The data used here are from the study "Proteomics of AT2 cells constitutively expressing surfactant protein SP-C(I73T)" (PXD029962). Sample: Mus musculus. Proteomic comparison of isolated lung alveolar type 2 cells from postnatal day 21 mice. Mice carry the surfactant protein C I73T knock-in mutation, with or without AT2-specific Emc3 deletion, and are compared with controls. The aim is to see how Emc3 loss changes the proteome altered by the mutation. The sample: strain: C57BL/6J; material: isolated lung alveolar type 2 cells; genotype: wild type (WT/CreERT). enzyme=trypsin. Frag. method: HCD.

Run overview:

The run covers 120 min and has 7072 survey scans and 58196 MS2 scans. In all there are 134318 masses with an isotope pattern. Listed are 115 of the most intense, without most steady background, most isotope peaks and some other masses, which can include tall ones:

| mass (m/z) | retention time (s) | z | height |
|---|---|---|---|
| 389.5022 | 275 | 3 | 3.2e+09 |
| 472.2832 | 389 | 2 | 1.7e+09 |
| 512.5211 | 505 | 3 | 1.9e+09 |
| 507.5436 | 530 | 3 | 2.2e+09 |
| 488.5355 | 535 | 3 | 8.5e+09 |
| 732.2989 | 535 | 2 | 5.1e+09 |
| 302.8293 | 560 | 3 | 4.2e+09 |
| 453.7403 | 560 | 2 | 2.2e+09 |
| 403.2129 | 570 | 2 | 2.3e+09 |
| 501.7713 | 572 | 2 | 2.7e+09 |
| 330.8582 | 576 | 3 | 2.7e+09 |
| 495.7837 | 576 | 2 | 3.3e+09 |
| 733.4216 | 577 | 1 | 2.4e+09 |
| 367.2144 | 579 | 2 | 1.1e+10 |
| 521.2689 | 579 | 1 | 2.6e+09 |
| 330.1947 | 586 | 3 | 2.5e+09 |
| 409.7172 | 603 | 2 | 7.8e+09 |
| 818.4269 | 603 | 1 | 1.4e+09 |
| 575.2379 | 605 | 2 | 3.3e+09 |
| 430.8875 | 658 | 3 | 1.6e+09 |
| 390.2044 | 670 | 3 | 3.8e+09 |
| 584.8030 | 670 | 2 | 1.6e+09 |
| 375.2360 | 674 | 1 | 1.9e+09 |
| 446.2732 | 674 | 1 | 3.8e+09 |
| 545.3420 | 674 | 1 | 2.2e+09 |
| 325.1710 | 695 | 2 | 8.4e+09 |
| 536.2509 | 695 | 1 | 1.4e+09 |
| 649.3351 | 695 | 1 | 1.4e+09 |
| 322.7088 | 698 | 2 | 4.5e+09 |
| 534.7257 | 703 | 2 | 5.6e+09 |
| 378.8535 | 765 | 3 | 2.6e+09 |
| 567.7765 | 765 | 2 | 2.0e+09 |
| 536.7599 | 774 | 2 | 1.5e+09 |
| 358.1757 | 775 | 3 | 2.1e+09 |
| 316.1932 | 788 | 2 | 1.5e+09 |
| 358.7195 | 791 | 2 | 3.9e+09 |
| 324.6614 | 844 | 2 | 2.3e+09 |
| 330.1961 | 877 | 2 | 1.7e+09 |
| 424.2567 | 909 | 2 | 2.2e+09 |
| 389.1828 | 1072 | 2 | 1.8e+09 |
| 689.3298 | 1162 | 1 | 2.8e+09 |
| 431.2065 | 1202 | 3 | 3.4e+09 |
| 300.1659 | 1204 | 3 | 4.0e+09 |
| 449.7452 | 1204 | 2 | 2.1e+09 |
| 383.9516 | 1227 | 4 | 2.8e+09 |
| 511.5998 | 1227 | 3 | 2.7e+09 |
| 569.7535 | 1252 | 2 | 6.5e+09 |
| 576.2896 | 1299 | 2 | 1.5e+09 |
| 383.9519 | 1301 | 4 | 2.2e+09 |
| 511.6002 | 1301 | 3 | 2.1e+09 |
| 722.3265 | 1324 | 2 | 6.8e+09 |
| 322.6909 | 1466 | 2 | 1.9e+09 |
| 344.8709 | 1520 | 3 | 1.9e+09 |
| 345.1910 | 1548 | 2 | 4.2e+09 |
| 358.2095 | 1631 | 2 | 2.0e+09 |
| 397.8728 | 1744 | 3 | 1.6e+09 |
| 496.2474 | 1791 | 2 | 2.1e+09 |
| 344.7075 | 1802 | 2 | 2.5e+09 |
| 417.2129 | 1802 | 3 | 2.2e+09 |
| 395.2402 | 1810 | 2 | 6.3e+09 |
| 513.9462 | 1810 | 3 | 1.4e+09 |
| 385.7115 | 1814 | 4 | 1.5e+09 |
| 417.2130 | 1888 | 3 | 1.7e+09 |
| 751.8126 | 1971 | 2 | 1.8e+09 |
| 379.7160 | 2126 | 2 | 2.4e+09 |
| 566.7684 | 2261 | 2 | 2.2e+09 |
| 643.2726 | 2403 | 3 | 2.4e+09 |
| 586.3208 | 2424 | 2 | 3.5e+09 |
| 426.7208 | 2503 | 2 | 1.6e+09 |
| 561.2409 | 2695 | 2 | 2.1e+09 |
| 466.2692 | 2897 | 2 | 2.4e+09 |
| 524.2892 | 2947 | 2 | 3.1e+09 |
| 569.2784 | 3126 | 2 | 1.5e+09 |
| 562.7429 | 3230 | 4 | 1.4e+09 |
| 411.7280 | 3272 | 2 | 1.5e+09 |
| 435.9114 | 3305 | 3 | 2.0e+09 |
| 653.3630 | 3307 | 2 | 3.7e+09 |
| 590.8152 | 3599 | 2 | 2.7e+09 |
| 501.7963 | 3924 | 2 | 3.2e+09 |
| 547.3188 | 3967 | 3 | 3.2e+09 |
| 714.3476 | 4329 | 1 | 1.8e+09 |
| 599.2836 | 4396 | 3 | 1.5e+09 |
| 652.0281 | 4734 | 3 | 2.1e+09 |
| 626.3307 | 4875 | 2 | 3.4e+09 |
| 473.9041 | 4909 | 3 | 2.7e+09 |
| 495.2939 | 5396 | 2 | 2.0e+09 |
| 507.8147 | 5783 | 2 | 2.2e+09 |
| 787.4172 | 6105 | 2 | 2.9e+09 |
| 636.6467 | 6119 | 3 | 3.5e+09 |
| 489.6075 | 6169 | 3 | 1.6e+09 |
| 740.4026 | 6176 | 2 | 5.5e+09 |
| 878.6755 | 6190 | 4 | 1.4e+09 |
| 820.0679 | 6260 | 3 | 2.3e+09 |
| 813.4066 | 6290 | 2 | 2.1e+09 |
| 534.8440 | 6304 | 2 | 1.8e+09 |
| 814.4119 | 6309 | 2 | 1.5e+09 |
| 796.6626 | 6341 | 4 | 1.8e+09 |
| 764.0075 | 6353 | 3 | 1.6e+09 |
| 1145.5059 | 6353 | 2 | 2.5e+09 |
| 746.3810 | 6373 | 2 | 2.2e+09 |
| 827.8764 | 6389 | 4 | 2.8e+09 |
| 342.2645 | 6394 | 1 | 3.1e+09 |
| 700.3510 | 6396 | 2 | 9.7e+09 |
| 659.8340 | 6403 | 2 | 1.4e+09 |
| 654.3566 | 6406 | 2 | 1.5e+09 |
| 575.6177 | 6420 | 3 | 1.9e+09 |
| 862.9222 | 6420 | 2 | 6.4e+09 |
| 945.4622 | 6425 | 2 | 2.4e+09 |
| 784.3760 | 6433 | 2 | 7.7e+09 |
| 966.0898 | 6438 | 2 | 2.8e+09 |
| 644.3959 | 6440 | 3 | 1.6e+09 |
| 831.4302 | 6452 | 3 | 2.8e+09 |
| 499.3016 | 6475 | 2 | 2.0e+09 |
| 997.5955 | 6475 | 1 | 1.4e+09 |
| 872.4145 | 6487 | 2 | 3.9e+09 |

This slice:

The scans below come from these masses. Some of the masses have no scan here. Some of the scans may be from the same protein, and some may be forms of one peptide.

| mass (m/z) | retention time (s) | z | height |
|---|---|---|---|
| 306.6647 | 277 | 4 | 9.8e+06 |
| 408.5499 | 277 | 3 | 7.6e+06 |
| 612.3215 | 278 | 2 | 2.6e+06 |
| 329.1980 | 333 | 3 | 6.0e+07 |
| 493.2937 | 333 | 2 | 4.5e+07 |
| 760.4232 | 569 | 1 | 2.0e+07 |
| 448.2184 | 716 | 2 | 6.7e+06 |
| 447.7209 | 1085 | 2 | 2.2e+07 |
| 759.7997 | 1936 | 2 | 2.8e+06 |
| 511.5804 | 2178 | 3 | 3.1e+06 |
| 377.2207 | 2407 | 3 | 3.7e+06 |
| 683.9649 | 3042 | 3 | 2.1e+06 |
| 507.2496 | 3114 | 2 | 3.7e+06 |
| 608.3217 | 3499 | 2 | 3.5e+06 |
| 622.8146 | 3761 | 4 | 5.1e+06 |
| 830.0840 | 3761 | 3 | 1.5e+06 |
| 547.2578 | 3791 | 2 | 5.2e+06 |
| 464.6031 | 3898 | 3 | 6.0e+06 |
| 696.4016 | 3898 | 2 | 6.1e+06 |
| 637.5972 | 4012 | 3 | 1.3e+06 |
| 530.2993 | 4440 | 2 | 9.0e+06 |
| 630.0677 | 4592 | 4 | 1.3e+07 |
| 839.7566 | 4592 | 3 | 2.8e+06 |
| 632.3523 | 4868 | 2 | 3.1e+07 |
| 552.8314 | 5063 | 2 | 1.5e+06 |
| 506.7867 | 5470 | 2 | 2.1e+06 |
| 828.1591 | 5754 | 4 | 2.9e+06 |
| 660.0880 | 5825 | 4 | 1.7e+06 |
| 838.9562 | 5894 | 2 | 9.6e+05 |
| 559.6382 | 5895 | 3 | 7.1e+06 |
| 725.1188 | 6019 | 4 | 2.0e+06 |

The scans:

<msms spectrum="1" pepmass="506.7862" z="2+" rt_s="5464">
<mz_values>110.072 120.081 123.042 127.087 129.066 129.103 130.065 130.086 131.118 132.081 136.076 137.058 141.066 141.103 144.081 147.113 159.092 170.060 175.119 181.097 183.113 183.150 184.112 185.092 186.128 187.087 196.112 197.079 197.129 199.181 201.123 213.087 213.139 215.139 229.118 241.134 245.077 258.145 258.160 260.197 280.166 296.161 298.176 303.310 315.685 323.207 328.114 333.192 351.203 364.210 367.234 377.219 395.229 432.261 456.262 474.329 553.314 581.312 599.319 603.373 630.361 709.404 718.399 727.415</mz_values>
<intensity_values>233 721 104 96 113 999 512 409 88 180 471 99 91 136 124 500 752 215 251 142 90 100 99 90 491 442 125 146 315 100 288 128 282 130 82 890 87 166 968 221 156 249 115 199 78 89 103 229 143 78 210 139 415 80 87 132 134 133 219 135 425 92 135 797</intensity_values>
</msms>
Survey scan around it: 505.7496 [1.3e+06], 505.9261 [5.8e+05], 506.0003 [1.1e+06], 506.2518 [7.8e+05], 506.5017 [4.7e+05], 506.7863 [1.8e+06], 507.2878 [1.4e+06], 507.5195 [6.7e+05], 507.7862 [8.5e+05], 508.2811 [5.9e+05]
Peak labels:
- y1, 147.113
- y2, 333.192
- y3, 432.261
- y5, 630.361
- y5^2, 315.685
- y6, 727.415
- y6^2, 364.210
- b5, 581.312
- y1-18, 129.103
- y1-17, 130.086
- y6-18, 709.404
- a2, 258.160
- a5, 553.314
- PTV-18 internal, 280.166
- PPT internal, 296.161
- PTV internal, 298.176
- VPPT internal, 395.229
- imm. W, 159.092
Rank 1: WVPPTVWK
Reliability: 98%
Other possibilities: none found

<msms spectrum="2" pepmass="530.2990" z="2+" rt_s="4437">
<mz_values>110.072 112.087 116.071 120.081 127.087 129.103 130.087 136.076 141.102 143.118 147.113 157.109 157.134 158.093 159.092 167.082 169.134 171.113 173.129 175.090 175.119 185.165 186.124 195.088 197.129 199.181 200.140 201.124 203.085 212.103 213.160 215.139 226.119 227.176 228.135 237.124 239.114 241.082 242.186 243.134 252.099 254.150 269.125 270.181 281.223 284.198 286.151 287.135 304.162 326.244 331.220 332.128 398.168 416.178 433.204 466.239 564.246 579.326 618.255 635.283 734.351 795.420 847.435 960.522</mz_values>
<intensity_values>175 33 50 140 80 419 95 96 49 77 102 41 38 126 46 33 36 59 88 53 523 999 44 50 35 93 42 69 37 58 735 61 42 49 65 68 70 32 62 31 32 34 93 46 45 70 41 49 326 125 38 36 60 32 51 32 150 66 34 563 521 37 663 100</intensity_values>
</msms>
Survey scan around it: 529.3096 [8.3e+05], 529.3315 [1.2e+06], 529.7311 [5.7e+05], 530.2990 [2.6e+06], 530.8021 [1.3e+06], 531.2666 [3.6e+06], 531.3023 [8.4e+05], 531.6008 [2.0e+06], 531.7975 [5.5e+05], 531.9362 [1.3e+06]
Peak labels:
- y1, 175.119
- y2, 304.162
- y3, 433.204
- y4, 564.246
- y5, 635.283
- y6, 734.351
- y7, 847.435
- y8, 960.522
- b2, 213.160
- b3, 326.244
- y1-18, 157.109
- y1-17, 158.093
- y2-18, 286.151
- y2-17, 287.135
- y3-17, 416.178
- y5-17, 618.255
- a2, 185.165
- VA-28 internal, 143.118
- VA internal, 171.113
- AM-28 internal, 175.090
- LL-28 internal, 199.181
- AM internal, 203.085
- LL internal, 227.176
- LVA internal, 284.198
- AME internal, 332.128
- imm. R-17, 112.087
Rank 1: VLLVAMEER
Reliability: 99%
Other possibilities: none found

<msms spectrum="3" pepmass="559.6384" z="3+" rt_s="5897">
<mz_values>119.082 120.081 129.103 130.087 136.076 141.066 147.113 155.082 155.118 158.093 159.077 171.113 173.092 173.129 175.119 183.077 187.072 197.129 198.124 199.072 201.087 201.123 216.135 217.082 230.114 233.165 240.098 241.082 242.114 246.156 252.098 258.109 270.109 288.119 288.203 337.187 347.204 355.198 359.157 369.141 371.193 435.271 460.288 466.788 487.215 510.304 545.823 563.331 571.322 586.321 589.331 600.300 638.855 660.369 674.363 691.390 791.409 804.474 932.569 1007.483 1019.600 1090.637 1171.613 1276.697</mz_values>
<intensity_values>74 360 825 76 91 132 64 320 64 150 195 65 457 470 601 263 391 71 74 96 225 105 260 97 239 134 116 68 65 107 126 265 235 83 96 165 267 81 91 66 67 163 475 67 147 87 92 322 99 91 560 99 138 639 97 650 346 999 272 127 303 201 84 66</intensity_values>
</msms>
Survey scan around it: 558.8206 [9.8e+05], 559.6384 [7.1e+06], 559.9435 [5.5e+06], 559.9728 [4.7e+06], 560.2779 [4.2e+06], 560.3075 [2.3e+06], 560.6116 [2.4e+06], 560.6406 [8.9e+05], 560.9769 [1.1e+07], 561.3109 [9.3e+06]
Peak labels:
- y1, 175.119
- y2, 288.203
- y3, 435.271
- y4, 563.331
- y5, 691.390
- y6, 804.474
- y7, 932.569
- y7^2, 466.788
- y8, 1019.600
- y8^2, 510.304
- y9, 1090.637
- y9^2, 545.823
- y11, 1276.697
- y11^2, 638.855
- b2, 201.087
- b3, 288.119
- y1-17, 158.093
- y5-17, 674.363
- b2-18, 183.077
- b3-18, 270.109
- a2, 173.092
- AS-18 internal, 141.066
- AS internal, 159.077
- LG internal, 171.113
- SL-28 internal, 173.129
- GE internal, 187.072
- SK-18 internal, 198.124
- SL internal, 201.123
- SK internal, 216.135
- GEA-18 internal, 240.098
- GEA internal, 258.109
- LGEA internal, 371.193
- imm. F, 120.081
Rank 1: EASLGEASKLQQFLR
Reliability: 99%
Other possibilities: none found
Apparently also in the isolation window: TQEQLASEMAELTAR/3 at m/z 559.94, with b2 230.114, y2 246.156, y3 347.204, b3 359.157, y4 460.288, b4 487.215, y5 589.331, b5 600.300, y6 660.369, y7 791.409, y9 1007.483

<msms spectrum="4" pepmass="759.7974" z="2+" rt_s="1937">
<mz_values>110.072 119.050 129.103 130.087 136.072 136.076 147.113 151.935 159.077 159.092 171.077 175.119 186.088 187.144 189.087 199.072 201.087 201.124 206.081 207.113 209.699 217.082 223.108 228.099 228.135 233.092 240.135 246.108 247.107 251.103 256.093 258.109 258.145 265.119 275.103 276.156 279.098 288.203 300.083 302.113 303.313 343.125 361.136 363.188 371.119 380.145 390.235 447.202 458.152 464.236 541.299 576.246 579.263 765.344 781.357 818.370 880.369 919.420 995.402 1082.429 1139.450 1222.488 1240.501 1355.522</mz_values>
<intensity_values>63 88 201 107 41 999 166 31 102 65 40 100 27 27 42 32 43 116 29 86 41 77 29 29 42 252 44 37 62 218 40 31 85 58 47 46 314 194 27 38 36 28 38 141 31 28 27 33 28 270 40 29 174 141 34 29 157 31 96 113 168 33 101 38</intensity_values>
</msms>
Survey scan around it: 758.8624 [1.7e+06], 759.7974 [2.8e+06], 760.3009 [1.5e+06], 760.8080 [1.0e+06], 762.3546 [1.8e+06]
Peak labels:
- y1, 147.113
- y2, 276.156
- y3, 363.188
- y4, 464.236
- y5, 579.263
- y6, 765.344
- y7, 880.369
- y8, 995.402
- y9, 1082.429
- y10, 1139.450
- y11, 1240.501
- y12, 1355.522
- b2, 279.098
- b3, 380.145
- y1-18, 129.103
- y1-17, 130.087
- y2-18, 258.145
- y11-18, 1222.488
- a2, 251.103
- TG internal, 159.077
- TS-18 internal, 171.077
- TS internal, 189.087
- DT-18 internal, 199.072
- DT internal, 217.082
- TGS-18 internal, 228.099
- TGS internal, 246.108
- DW internal, 302.113
- DTGS internal, 361.136
- imm. Y, 136.076
- imm. W, 159.092
Rank 1: YDTGSDDWDTSEK
Reliability: 99%
Other possibilities: none found

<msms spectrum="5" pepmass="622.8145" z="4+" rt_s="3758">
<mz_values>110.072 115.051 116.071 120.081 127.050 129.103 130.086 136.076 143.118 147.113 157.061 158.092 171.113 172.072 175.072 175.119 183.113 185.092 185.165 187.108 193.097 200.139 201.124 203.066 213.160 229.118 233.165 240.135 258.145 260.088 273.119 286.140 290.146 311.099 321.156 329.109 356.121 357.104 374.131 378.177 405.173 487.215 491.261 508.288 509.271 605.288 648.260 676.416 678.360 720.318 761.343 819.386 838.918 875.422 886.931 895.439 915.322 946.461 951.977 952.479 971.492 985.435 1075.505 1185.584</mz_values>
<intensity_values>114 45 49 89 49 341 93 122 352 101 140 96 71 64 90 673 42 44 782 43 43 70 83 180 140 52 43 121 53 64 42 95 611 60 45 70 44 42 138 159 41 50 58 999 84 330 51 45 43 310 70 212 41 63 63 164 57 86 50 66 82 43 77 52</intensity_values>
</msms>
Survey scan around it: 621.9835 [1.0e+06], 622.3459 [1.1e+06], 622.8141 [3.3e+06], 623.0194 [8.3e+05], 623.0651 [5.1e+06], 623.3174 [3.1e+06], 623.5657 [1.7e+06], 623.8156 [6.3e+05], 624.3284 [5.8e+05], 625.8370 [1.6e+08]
Peak labels:
- y1, 175.119
- y2, 290.146
- y3, 405.173
- y5, 605.288
- y6, 720.318
- y7, 819.386
- y15^2, 895.439
- y16^2, 951.977
- b2, 213.160
- y1-17, 158.092
- y2-17, 273.119
- y15-17^2, 886.931
- a2, 185.165
- GN internal, 172.072
- SD-28 internal, 175.072
- SI-18 internal, 183.113
- VS internal, 187.108
- SI internal, 201.124
- SD internal, 203.066
- ID internal, 229.118
- EK-18 internal, 240.135
- EK internal, 258.145
- SDG internal, 260.088
- SDGN internal, 374.131
- y16^2+i, 952.479
Rank 1: LVSDGNINSDRIQEKVDSIDDR
Reliability: 90%
Other possibilities: none found

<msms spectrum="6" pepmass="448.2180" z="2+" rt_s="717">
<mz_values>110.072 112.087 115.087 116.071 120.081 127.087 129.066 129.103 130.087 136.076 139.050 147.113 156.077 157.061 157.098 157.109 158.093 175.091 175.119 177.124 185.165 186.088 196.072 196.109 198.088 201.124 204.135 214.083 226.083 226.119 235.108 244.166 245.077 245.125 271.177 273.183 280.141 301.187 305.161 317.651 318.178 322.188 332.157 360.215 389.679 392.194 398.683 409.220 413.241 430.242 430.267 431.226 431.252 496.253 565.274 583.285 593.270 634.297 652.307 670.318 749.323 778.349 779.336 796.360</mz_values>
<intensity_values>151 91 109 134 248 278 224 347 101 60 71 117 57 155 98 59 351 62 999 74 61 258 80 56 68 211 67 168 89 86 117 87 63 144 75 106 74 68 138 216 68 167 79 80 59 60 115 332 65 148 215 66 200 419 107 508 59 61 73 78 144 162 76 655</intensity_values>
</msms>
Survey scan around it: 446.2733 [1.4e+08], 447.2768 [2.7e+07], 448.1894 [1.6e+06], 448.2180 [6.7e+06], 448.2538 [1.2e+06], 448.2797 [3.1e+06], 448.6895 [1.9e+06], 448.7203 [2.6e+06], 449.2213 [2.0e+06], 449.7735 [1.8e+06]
Peak labels:
- y1, 175.119
- y2, 322.188
- y3, 409.220
- y4, 496.253
- y5, 583.285
- y6, 652.307
- y8, 796.360
- y8^2, 398.683
- b2, 157.098
- y1-18, 157.109
- y1-17, 158.093
- y2-17, 305.161
- y3-17, 392.194
- y5-18, 565.274
- y6-18, 634.297
- y6-18^2, 317.651
- y8-18, 778.349
- y8-17, 779.336
- y8-18^2, 389.679
- b3-18, 226.119
- a2, 129.103
- SS(-h2o)-28 internal, 129.066
- SS(-h2o)-18 internal, 139.050
- SS(-h2o) internal, 157.061
- GSS(-h2o)-18 internal, 196.072
- GSS(-h2o) internal, 214.083
- SF internal, 235.108
- imm. R-17, 112.087
- imm. F, 120.081
Rank 1: VGSS(-h2o)SSSFR
Reliability: 45%
Other possibilities: VGS(-h2o)SSSSFR (35%); VGSSS(-h2o)SSFR (5%)

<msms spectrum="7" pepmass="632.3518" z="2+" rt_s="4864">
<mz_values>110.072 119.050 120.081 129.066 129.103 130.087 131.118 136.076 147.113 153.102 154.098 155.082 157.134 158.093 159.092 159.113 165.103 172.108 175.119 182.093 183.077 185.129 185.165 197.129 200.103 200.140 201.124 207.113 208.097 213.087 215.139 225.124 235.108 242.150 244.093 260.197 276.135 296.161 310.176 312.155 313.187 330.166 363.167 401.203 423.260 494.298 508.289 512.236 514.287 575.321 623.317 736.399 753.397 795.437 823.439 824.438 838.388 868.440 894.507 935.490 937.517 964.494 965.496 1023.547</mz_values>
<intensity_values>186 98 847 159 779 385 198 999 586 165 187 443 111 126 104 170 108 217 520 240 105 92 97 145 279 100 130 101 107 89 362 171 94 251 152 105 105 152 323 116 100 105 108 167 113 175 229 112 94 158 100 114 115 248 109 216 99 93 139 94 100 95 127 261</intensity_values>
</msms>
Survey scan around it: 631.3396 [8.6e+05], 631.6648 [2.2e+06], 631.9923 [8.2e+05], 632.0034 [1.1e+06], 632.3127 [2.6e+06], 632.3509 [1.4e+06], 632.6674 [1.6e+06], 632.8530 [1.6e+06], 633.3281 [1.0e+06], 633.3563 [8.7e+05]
Peak labels:
- y1, 147.113
- y2, 310.176
- y3, 423.260
- y4, 494.298
- b2, 200.103
- b3, 313.187
- y1-18, 129.103
- y1-17, 130.087
- b2-18, 182.093
- b2-17, 183.077
- b3-17, 296.161
- b8-18, 823.439
- a2, 172.108
- DTL-18 internal, 312.155
- DTL internal, 330.166
- DTLA internal, 401.203
- imm. Y, 136.076
Rank 1: QALQDTLALYK
Reliability: 99%
Other possibilities: none found

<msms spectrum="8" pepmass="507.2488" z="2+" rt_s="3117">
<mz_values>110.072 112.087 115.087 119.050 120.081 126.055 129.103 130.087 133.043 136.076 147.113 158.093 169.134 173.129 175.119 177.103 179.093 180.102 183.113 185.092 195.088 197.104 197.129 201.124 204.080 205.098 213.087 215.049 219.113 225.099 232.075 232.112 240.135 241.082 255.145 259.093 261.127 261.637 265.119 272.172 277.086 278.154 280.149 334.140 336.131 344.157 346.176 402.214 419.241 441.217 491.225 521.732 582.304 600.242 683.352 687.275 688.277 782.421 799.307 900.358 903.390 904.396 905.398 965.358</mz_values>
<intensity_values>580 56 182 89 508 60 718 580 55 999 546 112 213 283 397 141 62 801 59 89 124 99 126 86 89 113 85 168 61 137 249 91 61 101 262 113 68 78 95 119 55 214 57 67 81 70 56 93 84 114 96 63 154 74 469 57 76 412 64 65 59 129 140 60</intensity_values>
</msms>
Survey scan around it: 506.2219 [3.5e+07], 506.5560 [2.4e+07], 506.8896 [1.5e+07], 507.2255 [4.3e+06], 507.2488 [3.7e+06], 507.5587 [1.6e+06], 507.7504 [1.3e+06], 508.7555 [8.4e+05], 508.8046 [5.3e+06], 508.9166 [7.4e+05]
Peak labels:
- y1, 175.119
- y2, 272.172
- y3, 419.241
- y4, 582.304
- y5, 683.352
- y6, 782.421
- b2, 232.075
- y1-17, 158.093
- y2-17, 255.145
- y3-17, 402.214
- a2, 204.080
- imm. R-17, 112.087
- imm. F, 120.081
- imm. C(cam), 133.043
- imm. Y, 136.076
Rank 1: AC(cam)VTYFPR
Reliability: 99%
Other possibilities: none found

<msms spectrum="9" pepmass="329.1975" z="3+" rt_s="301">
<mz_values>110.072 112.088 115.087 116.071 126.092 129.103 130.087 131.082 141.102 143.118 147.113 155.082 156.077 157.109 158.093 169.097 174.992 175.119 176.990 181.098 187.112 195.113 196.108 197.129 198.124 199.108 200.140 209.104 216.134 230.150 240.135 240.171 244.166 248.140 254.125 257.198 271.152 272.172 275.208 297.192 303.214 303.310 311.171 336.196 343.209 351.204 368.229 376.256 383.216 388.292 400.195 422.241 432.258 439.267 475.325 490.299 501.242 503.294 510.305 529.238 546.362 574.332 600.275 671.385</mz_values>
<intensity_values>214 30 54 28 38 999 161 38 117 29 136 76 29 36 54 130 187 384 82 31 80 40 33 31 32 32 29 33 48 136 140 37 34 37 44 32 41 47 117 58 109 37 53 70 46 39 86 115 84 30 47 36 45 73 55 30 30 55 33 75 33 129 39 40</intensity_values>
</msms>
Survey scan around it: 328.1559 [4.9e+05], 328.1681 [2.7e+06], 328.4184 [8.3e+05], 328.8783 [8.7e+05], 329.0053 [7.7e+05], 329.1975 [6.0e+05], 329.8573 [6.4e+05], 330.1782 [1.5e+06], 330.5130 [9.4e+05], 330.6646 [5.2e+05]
Peak labels:
- y1, 175.119
- y2, 303.214
- y3, 432.258
- y4, 503.294
- y5, 574.332
- y6, 671.385
- y6^2, 336.196
- b2, 216.134
- y1-18, 157.109
- y1-17, 158.093
- b2-18, 198.124
- b2-17, 199.108
- b3-18, 297.192
- imm. R-17, 112.088
Rank 1: SKVPAAEKR
Reliability: 98%
Other possibilities: none found
Apparently also in the isolation window: KPAAAAVTKK/3 at m/z 328.88, with y1 147.113, y2 275.208, b4 368.229, y3 376.256, b5 439.267, y4 475.325, b6 510.305, y5 546.362

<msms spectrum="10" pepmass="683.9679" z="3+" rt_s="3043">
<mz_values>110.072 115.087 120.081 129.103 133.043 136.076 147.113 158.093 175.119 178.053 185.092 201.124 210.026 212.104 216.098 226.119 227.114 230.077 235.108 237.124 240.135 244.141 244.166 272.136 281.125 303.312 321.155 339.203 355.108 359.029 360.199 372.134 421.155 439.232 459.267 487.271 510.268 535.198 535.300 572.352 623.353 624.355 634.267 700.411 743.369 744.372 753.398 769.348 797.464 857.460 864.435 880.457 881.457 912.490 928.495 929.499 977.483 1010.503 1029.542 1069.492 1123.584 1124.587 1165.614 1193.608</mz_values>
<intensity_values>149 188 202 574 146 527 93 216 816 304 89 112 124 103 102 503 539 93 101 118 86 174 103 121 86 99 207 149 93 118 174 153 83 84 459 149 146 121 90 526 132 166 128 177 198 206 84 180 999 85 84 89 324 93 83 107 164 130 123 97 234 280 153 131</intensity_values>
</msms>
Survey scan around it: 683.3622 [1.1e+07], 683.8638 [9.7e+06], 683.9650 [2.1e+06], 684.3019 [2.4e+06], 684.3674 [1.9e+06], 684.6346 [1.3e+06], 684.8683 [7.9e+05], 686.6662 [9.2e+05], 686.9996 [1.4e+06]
Peak labels:
- y1, 175.119
- y3, 360.199
- y4, 459.267
- y5, 572.352
- y6, 700.411
- y7, 797.464
- y8, 912.490
- b2, 212.104
- b3, 372.134
- b4, 535.198
- b5, 634.267
- y1-17, 158.093
- y2-17, 272.136
- b3-17, 355.108
- PQI internal, 339.203
- PC(cam)Y internal, 421.155
- PQIVAN internal, 623.353
- imm. C(cam), 133.043
- imm. Y, 136.076
Rank 1: NPC(cam)YVDDNC(cam)DPQIVANR
Reliability: 99%
Other possibilities: none found

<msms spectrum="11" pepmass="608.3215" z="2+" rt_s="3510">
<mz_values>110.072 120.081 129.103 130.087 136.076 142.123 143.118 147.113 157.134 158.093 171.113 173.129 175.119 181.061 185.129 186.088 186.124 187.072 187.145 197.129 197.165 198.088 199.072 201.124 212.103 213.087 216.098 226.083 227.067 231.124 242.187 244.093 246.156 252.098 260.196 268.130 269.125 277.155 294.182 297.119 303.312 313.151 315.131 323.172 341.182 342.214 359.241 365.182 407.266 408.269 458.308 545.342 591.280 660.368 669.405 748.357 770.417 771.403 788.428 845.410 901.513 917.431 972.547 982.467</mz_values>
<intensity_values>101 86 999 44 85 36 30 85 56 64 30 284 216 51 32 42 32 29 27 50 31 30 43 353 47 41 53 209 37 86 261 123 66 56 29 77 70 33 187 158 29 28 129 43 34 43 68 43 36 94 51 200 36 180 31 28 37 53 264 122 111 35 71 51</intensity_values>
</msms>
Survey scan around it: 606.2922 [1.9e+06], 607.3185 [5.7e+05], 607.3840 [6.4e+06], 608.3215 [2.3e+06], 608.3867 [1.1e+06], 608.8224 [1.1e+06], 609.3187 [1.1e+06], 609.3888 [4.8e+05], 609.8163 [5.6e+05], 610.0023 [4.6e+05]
Peak labels:
- y1, 175.119
- y2, 246.156
- y3, 359.241
- y4, 458.308
- y5, 545.342
- y6, 660.368
- y7, 788.428
- y8, 901.513
- y9, 972.547
- b2, 244.093
- b3, 315.131
- y1-17, 158.093
- y3-17, 342.214
- y7-18, 770.417
- y7-17, 771.403
- b2-18, 226.083
- b2-17, 227.067
- b3-18, 297.119
- a2, 216.098
Rank 1: ENALQDSVLAR
Reliability: 99%
Other possibilities: none found

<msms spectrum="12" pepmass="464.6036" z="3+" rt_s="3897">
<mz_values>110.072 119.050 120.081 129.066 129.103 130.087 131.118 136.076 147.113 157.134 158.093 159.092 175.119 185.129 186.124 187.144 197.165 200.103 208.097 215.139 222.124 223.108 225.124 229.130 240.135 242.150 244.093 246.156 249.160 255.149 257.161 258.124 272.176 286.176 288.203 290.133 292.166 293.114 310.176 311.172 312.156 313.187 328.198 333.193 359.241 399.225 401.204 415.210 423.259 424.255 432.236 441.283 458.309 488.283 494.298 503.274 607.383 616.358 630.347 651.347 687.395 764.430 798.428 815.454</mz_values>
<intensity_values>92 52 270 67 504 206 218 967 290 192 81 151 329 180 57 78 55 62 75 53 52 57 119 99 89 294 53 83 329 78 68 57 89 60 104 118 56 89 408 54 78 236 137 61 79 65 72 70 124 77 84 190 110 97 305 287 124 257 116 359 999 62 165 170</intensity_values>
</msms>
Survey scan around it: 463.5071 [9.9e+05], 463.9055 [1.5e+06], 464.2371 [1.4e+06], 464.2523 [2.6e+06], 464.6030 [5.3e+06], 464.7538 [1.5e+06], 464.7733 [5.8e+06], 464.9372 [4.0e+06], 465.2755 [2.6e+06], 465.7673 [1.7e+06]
Compared with scan 7, the neutral mass is about 128.10 Da heavier. Shared peaks include that scan's y1, y2, y3 and y4. Shifted by that mass: scan 7's b2 to 328.198 (b3 here), b3 to 441.283 (b4 here).
Peak labels:
- y1, 147.113
- y2, 310.176
- y3, 423.259
- y4, 494.298
- y5, 607.383
- b2, 257.161
- b3, 328.198
- b4, 441.283
- y1-18, 129.103
- y1-17, 130.087
- y2-18, 292.166
- b2-17, 240.135
- b3-17, 311.172
- b4-17, 424.255
- TLA internal, 286.176
- QAL internal, 313.187
- DTLA internal, 401.204
- imm. Y, 136.076
Rank 1: KQALQDTLALYK
Reliability: 99%
Other possibilities: none found

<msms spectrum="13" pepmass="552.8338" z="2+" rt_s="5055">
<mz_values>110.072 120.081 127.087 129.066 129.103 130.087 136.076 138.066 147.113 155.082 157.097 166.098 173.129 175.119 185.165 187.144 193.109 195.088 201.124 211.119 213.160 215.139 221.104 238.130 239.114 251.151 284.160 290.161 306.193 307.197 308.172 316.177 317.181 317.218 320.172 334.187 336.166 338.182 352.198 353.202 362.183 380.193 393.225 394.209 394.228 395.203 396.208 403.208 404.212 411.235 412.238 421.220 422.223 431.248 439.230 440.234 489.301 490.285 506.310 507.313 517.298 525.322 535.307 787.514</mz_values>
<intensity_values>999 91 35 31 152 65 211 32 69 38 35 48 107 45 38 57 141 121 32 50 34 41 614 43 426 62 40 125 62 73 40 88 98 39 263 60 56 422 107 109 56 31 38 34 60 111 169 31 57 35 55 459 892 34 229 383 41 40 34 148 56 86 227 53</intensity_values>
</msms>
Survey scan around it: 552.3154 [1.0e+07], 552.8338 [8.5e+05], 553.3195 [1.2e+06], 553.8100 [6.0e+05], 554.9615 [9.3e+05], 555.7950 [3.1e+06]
Peak labels: nothing assigned
Rank 1: unidentified

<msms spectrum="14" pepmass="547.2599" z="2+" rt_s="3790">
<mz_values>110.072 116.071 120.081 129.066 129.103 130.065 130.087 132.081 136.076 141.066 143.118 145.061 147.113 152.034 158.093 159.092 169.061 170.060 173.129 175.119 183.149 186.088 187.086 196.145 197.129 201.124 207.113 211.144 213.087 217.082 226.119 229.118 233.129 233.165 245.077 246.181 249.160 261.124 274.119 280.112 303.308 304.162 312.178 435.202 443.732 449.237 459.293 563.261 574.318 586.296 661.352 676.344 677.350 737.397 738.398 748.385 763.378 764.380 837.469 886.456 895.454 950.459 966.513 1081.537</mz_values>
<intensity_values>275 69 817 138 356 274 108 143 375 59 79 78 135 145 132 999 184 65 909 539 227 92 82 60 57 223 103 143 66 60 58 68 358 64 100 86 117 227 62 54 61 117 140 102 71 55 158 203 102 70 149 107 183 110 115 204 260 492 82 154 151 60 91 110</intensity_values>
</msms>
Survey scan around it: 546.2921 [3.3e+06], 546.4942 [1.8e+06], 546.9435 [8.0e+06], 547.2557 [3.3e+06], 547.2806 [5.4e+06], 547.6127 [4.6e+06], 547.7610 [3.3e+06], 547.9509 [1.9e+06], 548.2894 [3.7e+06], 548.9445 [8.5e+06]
Peak labels:
- y1, 175.119
- y2, 304.162
- y3, 435.202
- y4, 563.261
- y5, 676.344
- y6, 763.378
- b2, 145.061
- y1-17, 158.093
- imm. W, 159.092
Rank 1: GSWSIQMER
Reliability: 99%
Other possibilities: none found

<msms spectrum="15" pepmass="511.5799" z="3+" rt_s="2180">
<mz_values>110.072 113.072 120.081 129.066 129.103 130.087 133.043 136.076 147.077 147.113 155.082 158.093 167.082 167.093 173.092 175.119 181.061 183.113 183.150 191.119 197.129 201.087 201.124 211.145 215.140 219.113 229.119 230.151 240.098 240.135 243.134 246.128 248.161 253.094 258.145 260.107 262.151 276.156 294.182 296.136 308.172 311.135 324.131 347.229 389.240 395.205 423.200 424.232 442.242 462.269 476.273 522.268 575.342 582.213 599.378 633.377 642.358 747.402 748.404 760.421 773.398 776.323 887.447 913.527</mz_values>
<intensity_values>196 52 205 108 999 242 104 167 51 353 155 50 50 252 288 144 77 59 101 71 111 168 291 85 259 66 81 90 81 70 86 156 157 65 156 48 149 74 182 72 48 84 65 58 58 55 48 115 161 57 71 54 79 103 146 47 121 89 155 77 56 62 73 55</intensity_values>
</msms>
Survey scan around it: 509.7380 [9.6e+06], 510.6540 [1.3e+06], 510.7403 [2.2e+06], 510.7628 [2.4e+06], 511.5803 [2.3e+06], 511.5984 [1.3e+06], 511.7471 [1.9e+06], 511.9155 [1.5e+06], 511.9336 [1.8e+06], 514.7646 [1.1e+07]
Peak labels:
- y1, 147.113
- y2, 248.161
- y3, 442.242
- y5, 642.358
- y6, 773.398
- y7, 887.447
- b2, 243.134
- y1-18, 129.103
- y1-17, 130.087
- y2-18, 230.151
- y3-18, 424.232
- a2, 215.140
- SIH(cam) internal, 395.205
- imm. H, 110.072
Rank 1: LESGMQNMSIH(cam)TK
Reliability: 90%
Other possibilities: none found

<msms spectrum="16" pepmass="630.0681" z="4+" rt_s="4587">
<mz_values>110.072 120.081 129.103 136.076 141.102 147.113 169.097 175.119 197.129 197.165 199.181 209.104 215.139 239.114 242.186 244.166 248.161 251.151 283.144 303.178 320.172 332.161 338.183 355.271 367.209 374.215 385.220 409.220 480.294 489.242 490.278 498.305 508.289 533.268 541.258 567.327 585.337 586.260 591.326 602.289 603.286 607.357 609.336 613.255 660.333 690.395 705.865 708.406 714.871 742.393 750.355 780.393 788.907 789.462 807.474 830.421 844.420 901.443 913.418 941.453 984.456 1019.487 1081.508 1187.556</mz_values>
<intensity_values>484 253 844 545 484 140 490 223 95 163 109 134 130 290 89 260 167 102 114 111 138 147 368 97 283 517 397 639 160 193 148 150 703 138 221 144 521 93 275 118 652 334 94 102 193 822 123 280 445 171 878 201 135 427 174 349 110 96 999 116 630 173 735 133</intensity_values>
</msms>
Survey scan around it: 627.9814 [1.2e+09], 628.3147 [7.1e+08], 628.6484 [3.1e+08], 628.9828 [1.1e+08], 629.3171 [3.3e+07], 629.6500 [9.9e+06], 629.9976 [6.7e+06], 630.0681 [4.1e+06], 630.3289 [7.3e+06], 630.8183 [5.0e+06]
Peak labels:
- y1, 147.113
- y2, 248.161
- y3, 385.220
- y4, 498.305
- y5, 585.337
- y7, 830.421
- b2, 242.186
- b3, 355.271
- b13^2, 714.871
- b14^2, 780.393
- b15^2, 844.420
- b16^2, 901.443
- y1-18, 129.103
- y3-18, 367.209
- y4-18, 480.294
- y5-18, 567.327
- y8-17, 941.453
- b13-18^2, 705.865
- SIH-18 internal, 320.172
- SIH internal, 338.183
- imm. H, 110.072
Rank 1: KLLEGEESRLESGMQNMSIHTK
Reliability: 99%
Other possibilities: none found

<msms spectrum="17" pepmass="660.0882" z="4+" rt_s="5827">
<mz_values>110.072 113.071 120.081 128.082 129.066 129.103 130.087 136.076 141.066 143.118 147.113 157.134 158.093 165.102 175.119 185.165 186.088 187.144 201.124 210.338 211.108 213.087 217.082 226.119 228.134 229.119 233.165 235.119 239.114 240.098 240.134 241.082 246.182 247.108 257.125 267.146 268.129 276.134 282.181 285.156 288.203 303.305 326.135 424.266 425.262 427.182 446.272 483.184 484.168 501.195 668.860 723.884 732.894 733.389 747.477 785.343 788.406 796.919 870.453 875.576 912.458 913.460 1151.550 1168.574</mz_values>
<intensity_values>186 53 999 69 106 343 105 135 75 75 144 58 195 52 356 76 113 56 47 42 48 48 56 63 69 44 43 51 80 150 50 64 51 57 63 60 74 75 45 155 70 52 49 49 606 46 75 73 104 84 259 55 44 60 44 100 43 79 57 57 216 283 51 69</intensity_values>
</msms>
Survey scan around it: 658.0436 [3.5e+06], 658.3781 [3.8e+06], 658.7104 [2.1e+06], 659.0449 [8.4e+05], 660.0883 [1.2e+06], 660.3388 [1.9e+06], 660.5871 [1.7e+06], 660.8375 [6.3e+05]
Peak labels:
- y1, 175.119
- y2, 288.203
- y3, 425.262
- y7, 913.460
- y11^2, 668.860
- y12^2, 732.894
- y13^2, 796.919
- y14^2, 870.453
- b2, 186.088
- b3, 285.156
- b7, 785.343
- y12-18^2, 723.884
- y13-17^2, 788.406
- y19-17^2, 1168.574
- b3-18, 267.146
- b3-17, 268.129
- a2, 158.093
- DL-28 internal, 201.124
- QP internal, 226.119
- VQ internal, 228.134
- DL internal, 229.119
- QQ internal, 257.125
- FQ internal, 276.134
- PGLR internal, 424.266
- QQED internal, 501.195
- imm. H, 110.072
- imm. F, 120.081
- y12^2+i, 733.389
Rank 1: NAVQQEDLFQQPGLRPEFDHIR
Reliability: 99%
Other possibilities: none found

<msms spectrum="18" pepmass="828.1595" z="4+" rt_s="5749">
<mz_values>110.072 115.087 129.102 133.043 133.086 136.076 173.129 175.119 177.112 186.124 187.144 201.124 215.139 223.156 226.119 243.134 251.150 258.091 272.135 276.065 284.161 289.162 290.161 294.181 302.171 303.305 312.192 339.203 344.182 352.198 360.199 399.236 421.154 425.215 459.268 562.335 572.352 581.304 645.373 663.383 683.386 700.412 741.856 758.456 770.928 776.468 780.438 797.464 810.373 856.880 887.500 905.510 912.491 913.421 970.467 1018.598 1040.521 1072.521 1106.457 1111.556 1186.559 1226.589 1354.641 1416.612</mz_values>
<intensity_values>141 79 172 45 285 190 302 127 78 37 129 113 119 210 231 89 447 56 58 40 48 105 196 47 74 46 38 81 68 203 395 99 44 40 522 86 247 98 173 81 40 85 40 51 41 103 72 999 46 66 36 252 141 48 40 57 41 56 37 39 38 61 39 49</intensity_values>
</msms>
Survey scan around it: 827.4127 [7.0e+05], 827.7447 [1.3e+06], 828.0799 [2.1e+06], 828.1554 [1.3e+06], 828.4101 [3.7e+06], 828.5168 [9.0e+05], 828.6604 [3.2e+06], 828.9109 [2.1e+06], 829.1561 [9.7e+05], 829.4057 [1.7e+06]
Relative to scan 10, the neutral mass is about 1259.73 Da heavier. Shared peaks include that scan's y1, y3, y4, y5, y6, y7 and y8.
Peak labels:
- y1, 175.119
- y2, 289.162
- y3, 360.199
- y4, 459.268
- y5, 572.352
- y6, 700.412
- y7, 797.464
- y7^2, 399.236
- y8, 912.491
- y9, 1072.521
- y10, 1186.559
- y12, 1416.612
- b2, 251.150
- b3, 352.198
- b5, 562.335
- b6, 663.383
- b7, 776.468
- b8, 905.510
- b9, 1018.598
- b24^3, 913.421
- y2-17, 272.135
- y6-17, 683.386
- y7-17, 780.438
- b6-18, 645.373
- b7-18, 758.456
- b8-18, 887.500
- a2, 223.156
- GK internal, 186.124
- LT-28 internal, 187.144
- LT internal, 215.139
- PQ internal, 226.119
- LE internal, 243.134
- PC(cam) internal, 258.091
- C(cam)D internal, 276.065
- LTP-18 internal, 294.181
- LTP internal, 312.192
- PQI internal, 339.203
- TLE internal, 344.182
- PC(cam)Y internal, 421.154
- imm. H, 110.072
- imm. C(cam), 133.043
- imm. Y, 136.076
Rank 1: HLTPITLELGGKNPC(cam)YVDDNC(cam)DPQIVANR
Reliability: 99%
Other possibilities: none found

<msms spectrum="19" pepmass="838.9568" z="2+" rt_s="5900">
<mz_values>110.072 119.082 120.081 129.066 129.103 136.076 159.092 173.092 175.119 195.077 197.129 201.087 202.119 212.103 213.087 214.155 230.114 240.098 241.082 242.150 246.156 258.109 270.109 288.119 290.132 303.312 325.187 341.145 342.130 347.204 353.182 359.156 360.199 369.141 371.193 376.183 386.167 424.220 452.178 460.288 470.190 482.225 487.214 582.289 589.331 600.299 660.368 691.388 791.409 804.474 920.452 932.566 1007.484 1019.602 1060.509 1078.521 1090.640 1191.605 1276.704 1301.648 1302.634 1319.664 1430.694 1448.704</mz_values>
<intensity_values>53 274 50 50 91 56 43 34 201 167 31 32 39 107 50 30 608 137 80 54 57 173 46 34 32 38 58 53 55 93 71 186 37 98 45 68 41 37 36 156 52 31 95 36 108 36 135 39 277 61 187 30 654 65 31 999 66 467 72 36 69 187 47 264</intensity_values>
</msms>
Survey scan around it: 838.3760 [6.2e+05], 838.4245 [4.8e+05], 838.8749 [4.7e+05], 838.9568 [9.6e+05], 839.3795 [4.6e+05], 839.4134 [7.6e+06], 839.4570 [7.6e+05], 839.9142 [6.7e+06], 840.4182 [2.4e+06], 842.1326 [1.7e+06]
Same neutral mass as scan 3, in a different charge state and at about the same time. Shared peaks include scan 3's b3, y1, y5, y6, y7, y8, y9 and y11.
Peak labels:
- y1, 175.119
- y5, 691.388
- y6, 804.474
- y7, 932.566
- y8, 1019.602
- y9, 1090.640
- y11, 1276.704
- b2, 201.087
- b3, 288.119
- b3-18, 270.109
- a2, 173.092
- imm. F, 120.081
Rank 1: EASLGEASKLQQFLR
Reliability: 90%
Other possibilities: none found
Apparently also in the isolation window: TQEQLASEMAELTAR/2 at m/z 839.41, with b2 230.114, y2 246.156, y3 347.204, b3 359.156, y4 460.288, b4 487.214, y5 589.331, b5 600.299, y6 660.368, y7 791.409, y8 920.452, y9 1007.484, y10 1078.521, y11 1191.605, y12 1319.664, y13 1448.704

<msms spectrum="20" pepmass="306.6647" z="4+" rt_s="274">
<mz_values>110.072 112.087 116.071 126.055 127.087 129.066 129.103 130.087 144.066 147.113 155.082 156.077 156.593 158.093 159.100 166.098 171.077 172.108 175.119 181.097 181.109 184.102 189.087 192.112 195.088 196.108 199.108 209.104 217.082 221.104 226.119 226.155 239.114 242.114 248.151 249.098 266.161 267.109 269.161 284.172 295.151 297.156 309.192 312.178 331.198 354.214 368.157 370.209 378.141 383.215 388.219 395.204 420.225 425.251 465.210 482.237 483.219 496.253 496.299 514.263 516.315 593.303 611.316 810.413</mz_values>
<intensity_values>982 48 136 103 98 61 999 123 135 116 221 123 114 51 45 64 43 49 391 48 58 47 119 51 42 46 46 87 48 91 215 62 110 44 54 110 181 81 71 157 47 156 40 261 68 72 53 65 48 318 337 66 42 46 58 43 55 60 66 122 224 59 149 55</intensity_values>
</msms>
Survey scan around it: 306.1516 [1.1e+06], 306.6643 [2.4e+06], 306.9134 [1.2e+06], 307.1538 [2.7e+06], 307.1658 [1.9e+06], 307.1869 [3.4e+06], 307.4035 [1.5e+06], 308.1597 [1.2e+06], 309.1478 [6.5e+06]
Peak labels:
- y1, 147.113
- y2, 284.172
- y4, 514.263
- y5, 611.316
- y8, 810.413
- b2, 189.087
- y1-18, 129.103
- y1-17, 130.087
- y2-18, 266.161
- y3-18, 395.204
- y4-18, 496.253
- y5-18, 593.303
- y5-18^2, 297.156
- b2-18, 171.077
- b4-17^2, 199.108
- PGA internal, 226.119
- KPGA internal, 354.214
- TEH internal, 368.157
- PTEH internal, 465.210
- imm. H, 110.072
Rank 1: STKPGAAPTEHK
Reliability: 99%
Other possibilities: none found

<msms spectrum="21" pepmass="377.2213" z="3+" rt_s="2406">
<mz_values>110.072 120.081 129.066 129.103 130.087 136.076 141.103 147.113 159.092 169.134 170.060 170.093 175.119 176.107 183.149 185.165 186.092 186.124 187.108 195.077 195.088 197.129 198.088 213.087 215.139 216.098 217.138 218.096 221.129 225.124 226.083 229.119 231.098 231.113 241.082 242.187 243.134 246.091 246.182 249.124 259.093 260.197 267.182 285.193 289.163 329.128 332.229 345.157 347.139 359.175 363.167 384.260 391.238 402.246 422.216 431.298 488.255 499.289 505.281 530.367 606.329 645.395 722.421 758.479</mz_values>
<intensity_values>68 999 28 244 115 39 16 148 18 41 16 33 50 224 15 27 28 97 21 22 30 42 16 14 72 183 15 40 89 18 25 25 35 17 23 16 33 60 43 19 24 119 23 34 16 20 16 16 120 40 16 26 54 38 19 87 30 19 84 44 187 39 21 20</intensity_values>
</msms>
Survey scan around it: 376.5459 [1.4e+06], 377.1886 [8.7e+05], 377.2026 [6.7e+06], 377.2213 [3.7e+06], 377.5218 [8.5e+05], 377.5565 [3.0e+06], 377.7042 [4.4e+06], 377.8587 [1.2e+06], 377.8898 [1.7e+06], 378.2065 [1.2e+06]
Peak labels:
- y1, 147.113
- y2, 246.182
- y4, 431.298
- y5, 530.367
- y6, 645.395
- y7, 758.479
- b2, 243.134
- y1-18, 129.103
- y1-17, 130.087
- b2-18, 225.124
- a2, 215.139
Rank 1: IEELDVGKVK
Reliability: 90%
Other possibilities: none found

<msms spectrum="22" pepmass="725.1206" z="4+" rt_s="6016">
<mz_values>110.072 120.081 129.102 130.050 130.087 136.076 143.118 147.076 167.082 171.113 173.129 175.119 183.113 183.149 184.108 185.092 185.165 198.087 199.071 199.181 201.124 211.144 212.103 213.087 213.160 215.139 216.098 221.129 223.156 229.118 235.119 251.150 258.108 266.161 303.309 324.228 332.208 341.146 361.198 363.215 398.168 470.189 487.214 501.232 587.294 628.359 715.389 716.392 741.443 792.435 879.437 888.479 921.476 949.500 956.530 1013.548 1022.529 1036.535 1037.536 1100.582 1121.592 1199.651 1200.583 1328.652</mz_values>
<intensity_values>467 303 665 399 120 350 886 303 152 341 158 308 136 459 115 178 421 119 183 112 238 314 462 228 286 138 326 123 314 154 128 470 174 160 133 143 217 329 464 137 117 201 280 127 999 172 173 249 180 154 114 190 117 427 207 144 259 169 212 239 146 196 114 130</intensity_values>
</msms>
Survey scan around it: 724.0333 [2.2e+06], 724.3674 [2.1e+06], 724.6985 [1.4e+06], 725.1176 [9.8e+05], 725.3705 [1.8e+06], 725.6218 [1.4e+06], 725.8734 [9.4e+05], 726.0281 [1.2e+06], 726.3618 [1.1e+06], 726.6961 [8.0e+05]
Peak labels:
- y1, 175.119
- y2, 361.198
- y4, 587.294
- y5, 715.389
- y7, 949.500
- y8, 1036.535
- b2, 171.113
- b5, 501.232
- a2, 143.118
- PIL internal, 324.228
- PHK internal, 363.215
- imm. H, 110.072
- imm. Y, 136.076
- y8+i, 1037.536
Rank 1: AVNTDPILSETTSLQQYSPHKPEWR
Reliability: 90%
Other possibilities: none found

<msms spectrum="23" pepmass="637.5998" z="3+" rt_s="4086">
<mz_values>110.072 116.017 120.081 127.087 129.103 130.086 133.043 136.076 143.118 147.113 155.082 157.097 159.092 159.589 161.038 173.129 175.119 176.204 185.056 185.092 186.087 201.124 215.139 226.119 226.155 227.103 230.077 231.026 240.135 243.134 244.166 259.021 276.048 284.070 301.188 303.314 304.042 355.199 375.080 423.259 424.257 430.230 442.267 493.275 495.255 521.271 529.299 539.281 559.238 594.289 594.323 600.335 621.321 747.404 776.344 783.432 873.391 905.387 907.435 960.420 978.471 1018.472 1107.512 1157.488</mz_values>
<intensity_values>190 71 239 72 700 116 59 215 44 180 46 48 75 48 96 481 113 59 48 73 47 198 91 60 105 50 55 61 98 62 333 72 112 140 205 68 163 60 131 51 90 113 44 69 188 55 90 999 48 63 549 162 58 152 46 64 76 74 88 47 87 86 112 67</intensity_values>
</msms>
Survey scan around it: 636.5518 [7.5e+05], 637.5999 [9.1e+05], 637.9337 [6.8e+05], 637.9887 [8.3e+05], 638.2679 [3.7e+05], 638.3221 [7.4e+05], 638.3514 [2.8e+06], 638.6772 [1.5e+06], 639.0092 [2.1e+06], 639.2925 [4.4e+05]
Peak labels: nothing assigned
Rank 1: no reliable match

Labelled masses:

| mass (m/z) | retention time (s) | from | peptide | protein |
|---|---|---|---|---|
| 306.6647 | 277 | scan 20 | STKPGAAPTEHK | Ccar2 |
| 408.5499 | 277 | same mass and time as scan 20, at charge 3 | STKPGAAPTEHK | Ccar2 |
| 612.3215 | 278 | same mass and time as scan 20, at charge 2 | STKPGAAPTEHK | Ccar2 |
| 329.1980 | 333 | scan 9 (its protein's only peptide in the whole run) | SKVPAAEKR | Apc (rests on one peptide) |
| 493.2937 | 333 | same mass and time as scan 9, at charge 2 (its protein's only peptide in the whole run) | SKVPAAEKR | Apc (rests on one peptide) |
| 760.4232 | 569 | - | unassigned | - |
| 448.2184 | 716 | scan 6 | VGSS(-h2o)SSSFR (site uncertain) | Krt8 (or a close relative) |
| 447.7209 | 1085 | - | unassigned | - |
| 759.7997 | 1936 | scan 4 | YDTGSDDWDTSEK | Inpp5b |
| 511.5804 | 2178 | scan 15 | LESGMQNMSIH(cam)TK | Krt8 (or a close relative) |
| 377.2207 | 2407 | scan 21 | IEELDVGKVK | Inpp5b |
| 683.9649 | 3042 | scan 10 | NPC(cam)YVDDNC(cam)DPQIVANR | Aldh3b1 |
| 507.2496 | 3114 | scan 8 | AC(cam)VTYFPR | Pelp1 |
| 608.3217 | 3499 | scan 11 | ENALQDSVLAR | Utrn |
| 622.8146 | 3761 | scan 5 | LVSDGNINSDRIQEKVDSIDDR | Sptbn1 |
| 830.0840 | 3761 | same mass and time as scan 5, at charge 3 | LVSDGNINSDRIQEKVDSIDDR | Sptbn1 |
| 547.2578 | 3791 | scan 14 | GSWSIQMER | Rsph9 |
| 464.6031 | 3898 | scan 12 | KQALQDTLALYK | Sptbn1 |
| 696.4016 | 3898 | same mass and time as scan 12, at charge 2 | KQALQDTLALYK | Sptbn1 |
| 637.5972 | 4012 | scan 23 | unassigned | - |
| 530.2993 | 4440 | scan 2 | VLLVAMEER | Aldh3b1 |
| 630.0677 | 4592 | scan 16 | KLLEGEESRLESGMQNMSIHTK | Krt8 (or a close relative) |
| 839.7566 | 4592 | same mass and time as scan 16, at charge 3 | KLLEGEESRLESGMQNMSIHTK | Krt8 (or a close relative) |
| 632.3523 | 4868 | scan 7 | QALQDTLALYK | Sptbn1 |
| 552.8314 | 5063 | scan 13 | unassigned | - |
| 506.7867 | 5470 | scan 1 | WVPPTVWK | D7h11orf16 |
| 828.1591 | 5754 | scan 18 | HLTPITLELGGKNPC(cam)YVDDNC(cam)DPQIVANR | Aldh3b1 |
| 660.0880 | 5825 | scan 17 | NAVQQEDLFQQPGLRPEFDHIR | Inpp5b |
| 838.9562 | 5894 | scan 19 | EASLGEASKLQQFLR | Sptbn1 |
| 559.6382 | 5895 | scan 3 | EASLGEASKLQQFLR | Sptbn1 |
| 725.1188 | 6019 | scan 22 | AVNTDPILSETTSLQQYSPHKPEWR | D7h11orf16 |

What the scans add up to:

- Scans 1 and 22: 2 peptides of Uncharacterized protein C11orf16 homolog (D7h11orf16, Q9JJR6). These scans cover residues 212-219 and 362-386 of its 402 residues.
- Scans 2, 10 and 18: 3 peptides of Aldehyde dehydrogenase family 3 member B1 (Aldh3b1, Q80VQ0). These scans cover residues 203-231 and 453-461 of its 468 residues.
- Scans 3, 5, 7, 12 and 19: 4 peptides of Spectrin beta chain, non-erythrocytic 1 (Sptbn1, Q62261). These scans cover residues 842-853, 1055-1069 and 1235-1256 of its 2363 residues.
- Scans 4, 17 and 21: 3 peptides of Type II inositol 1,4,5-trisphosphate 5-phosphatase (Inpp5b, Q8K337). These scans cover residues 532-541, 584-596 and 843-864 of its 993 residues.
- Scans 6, 15 and 16: 3 peptides of Keratin, type II cytoskeletal 8 (Krt8, P11679). These scans cover residues 41-49 and 399-420 of its 490 residues.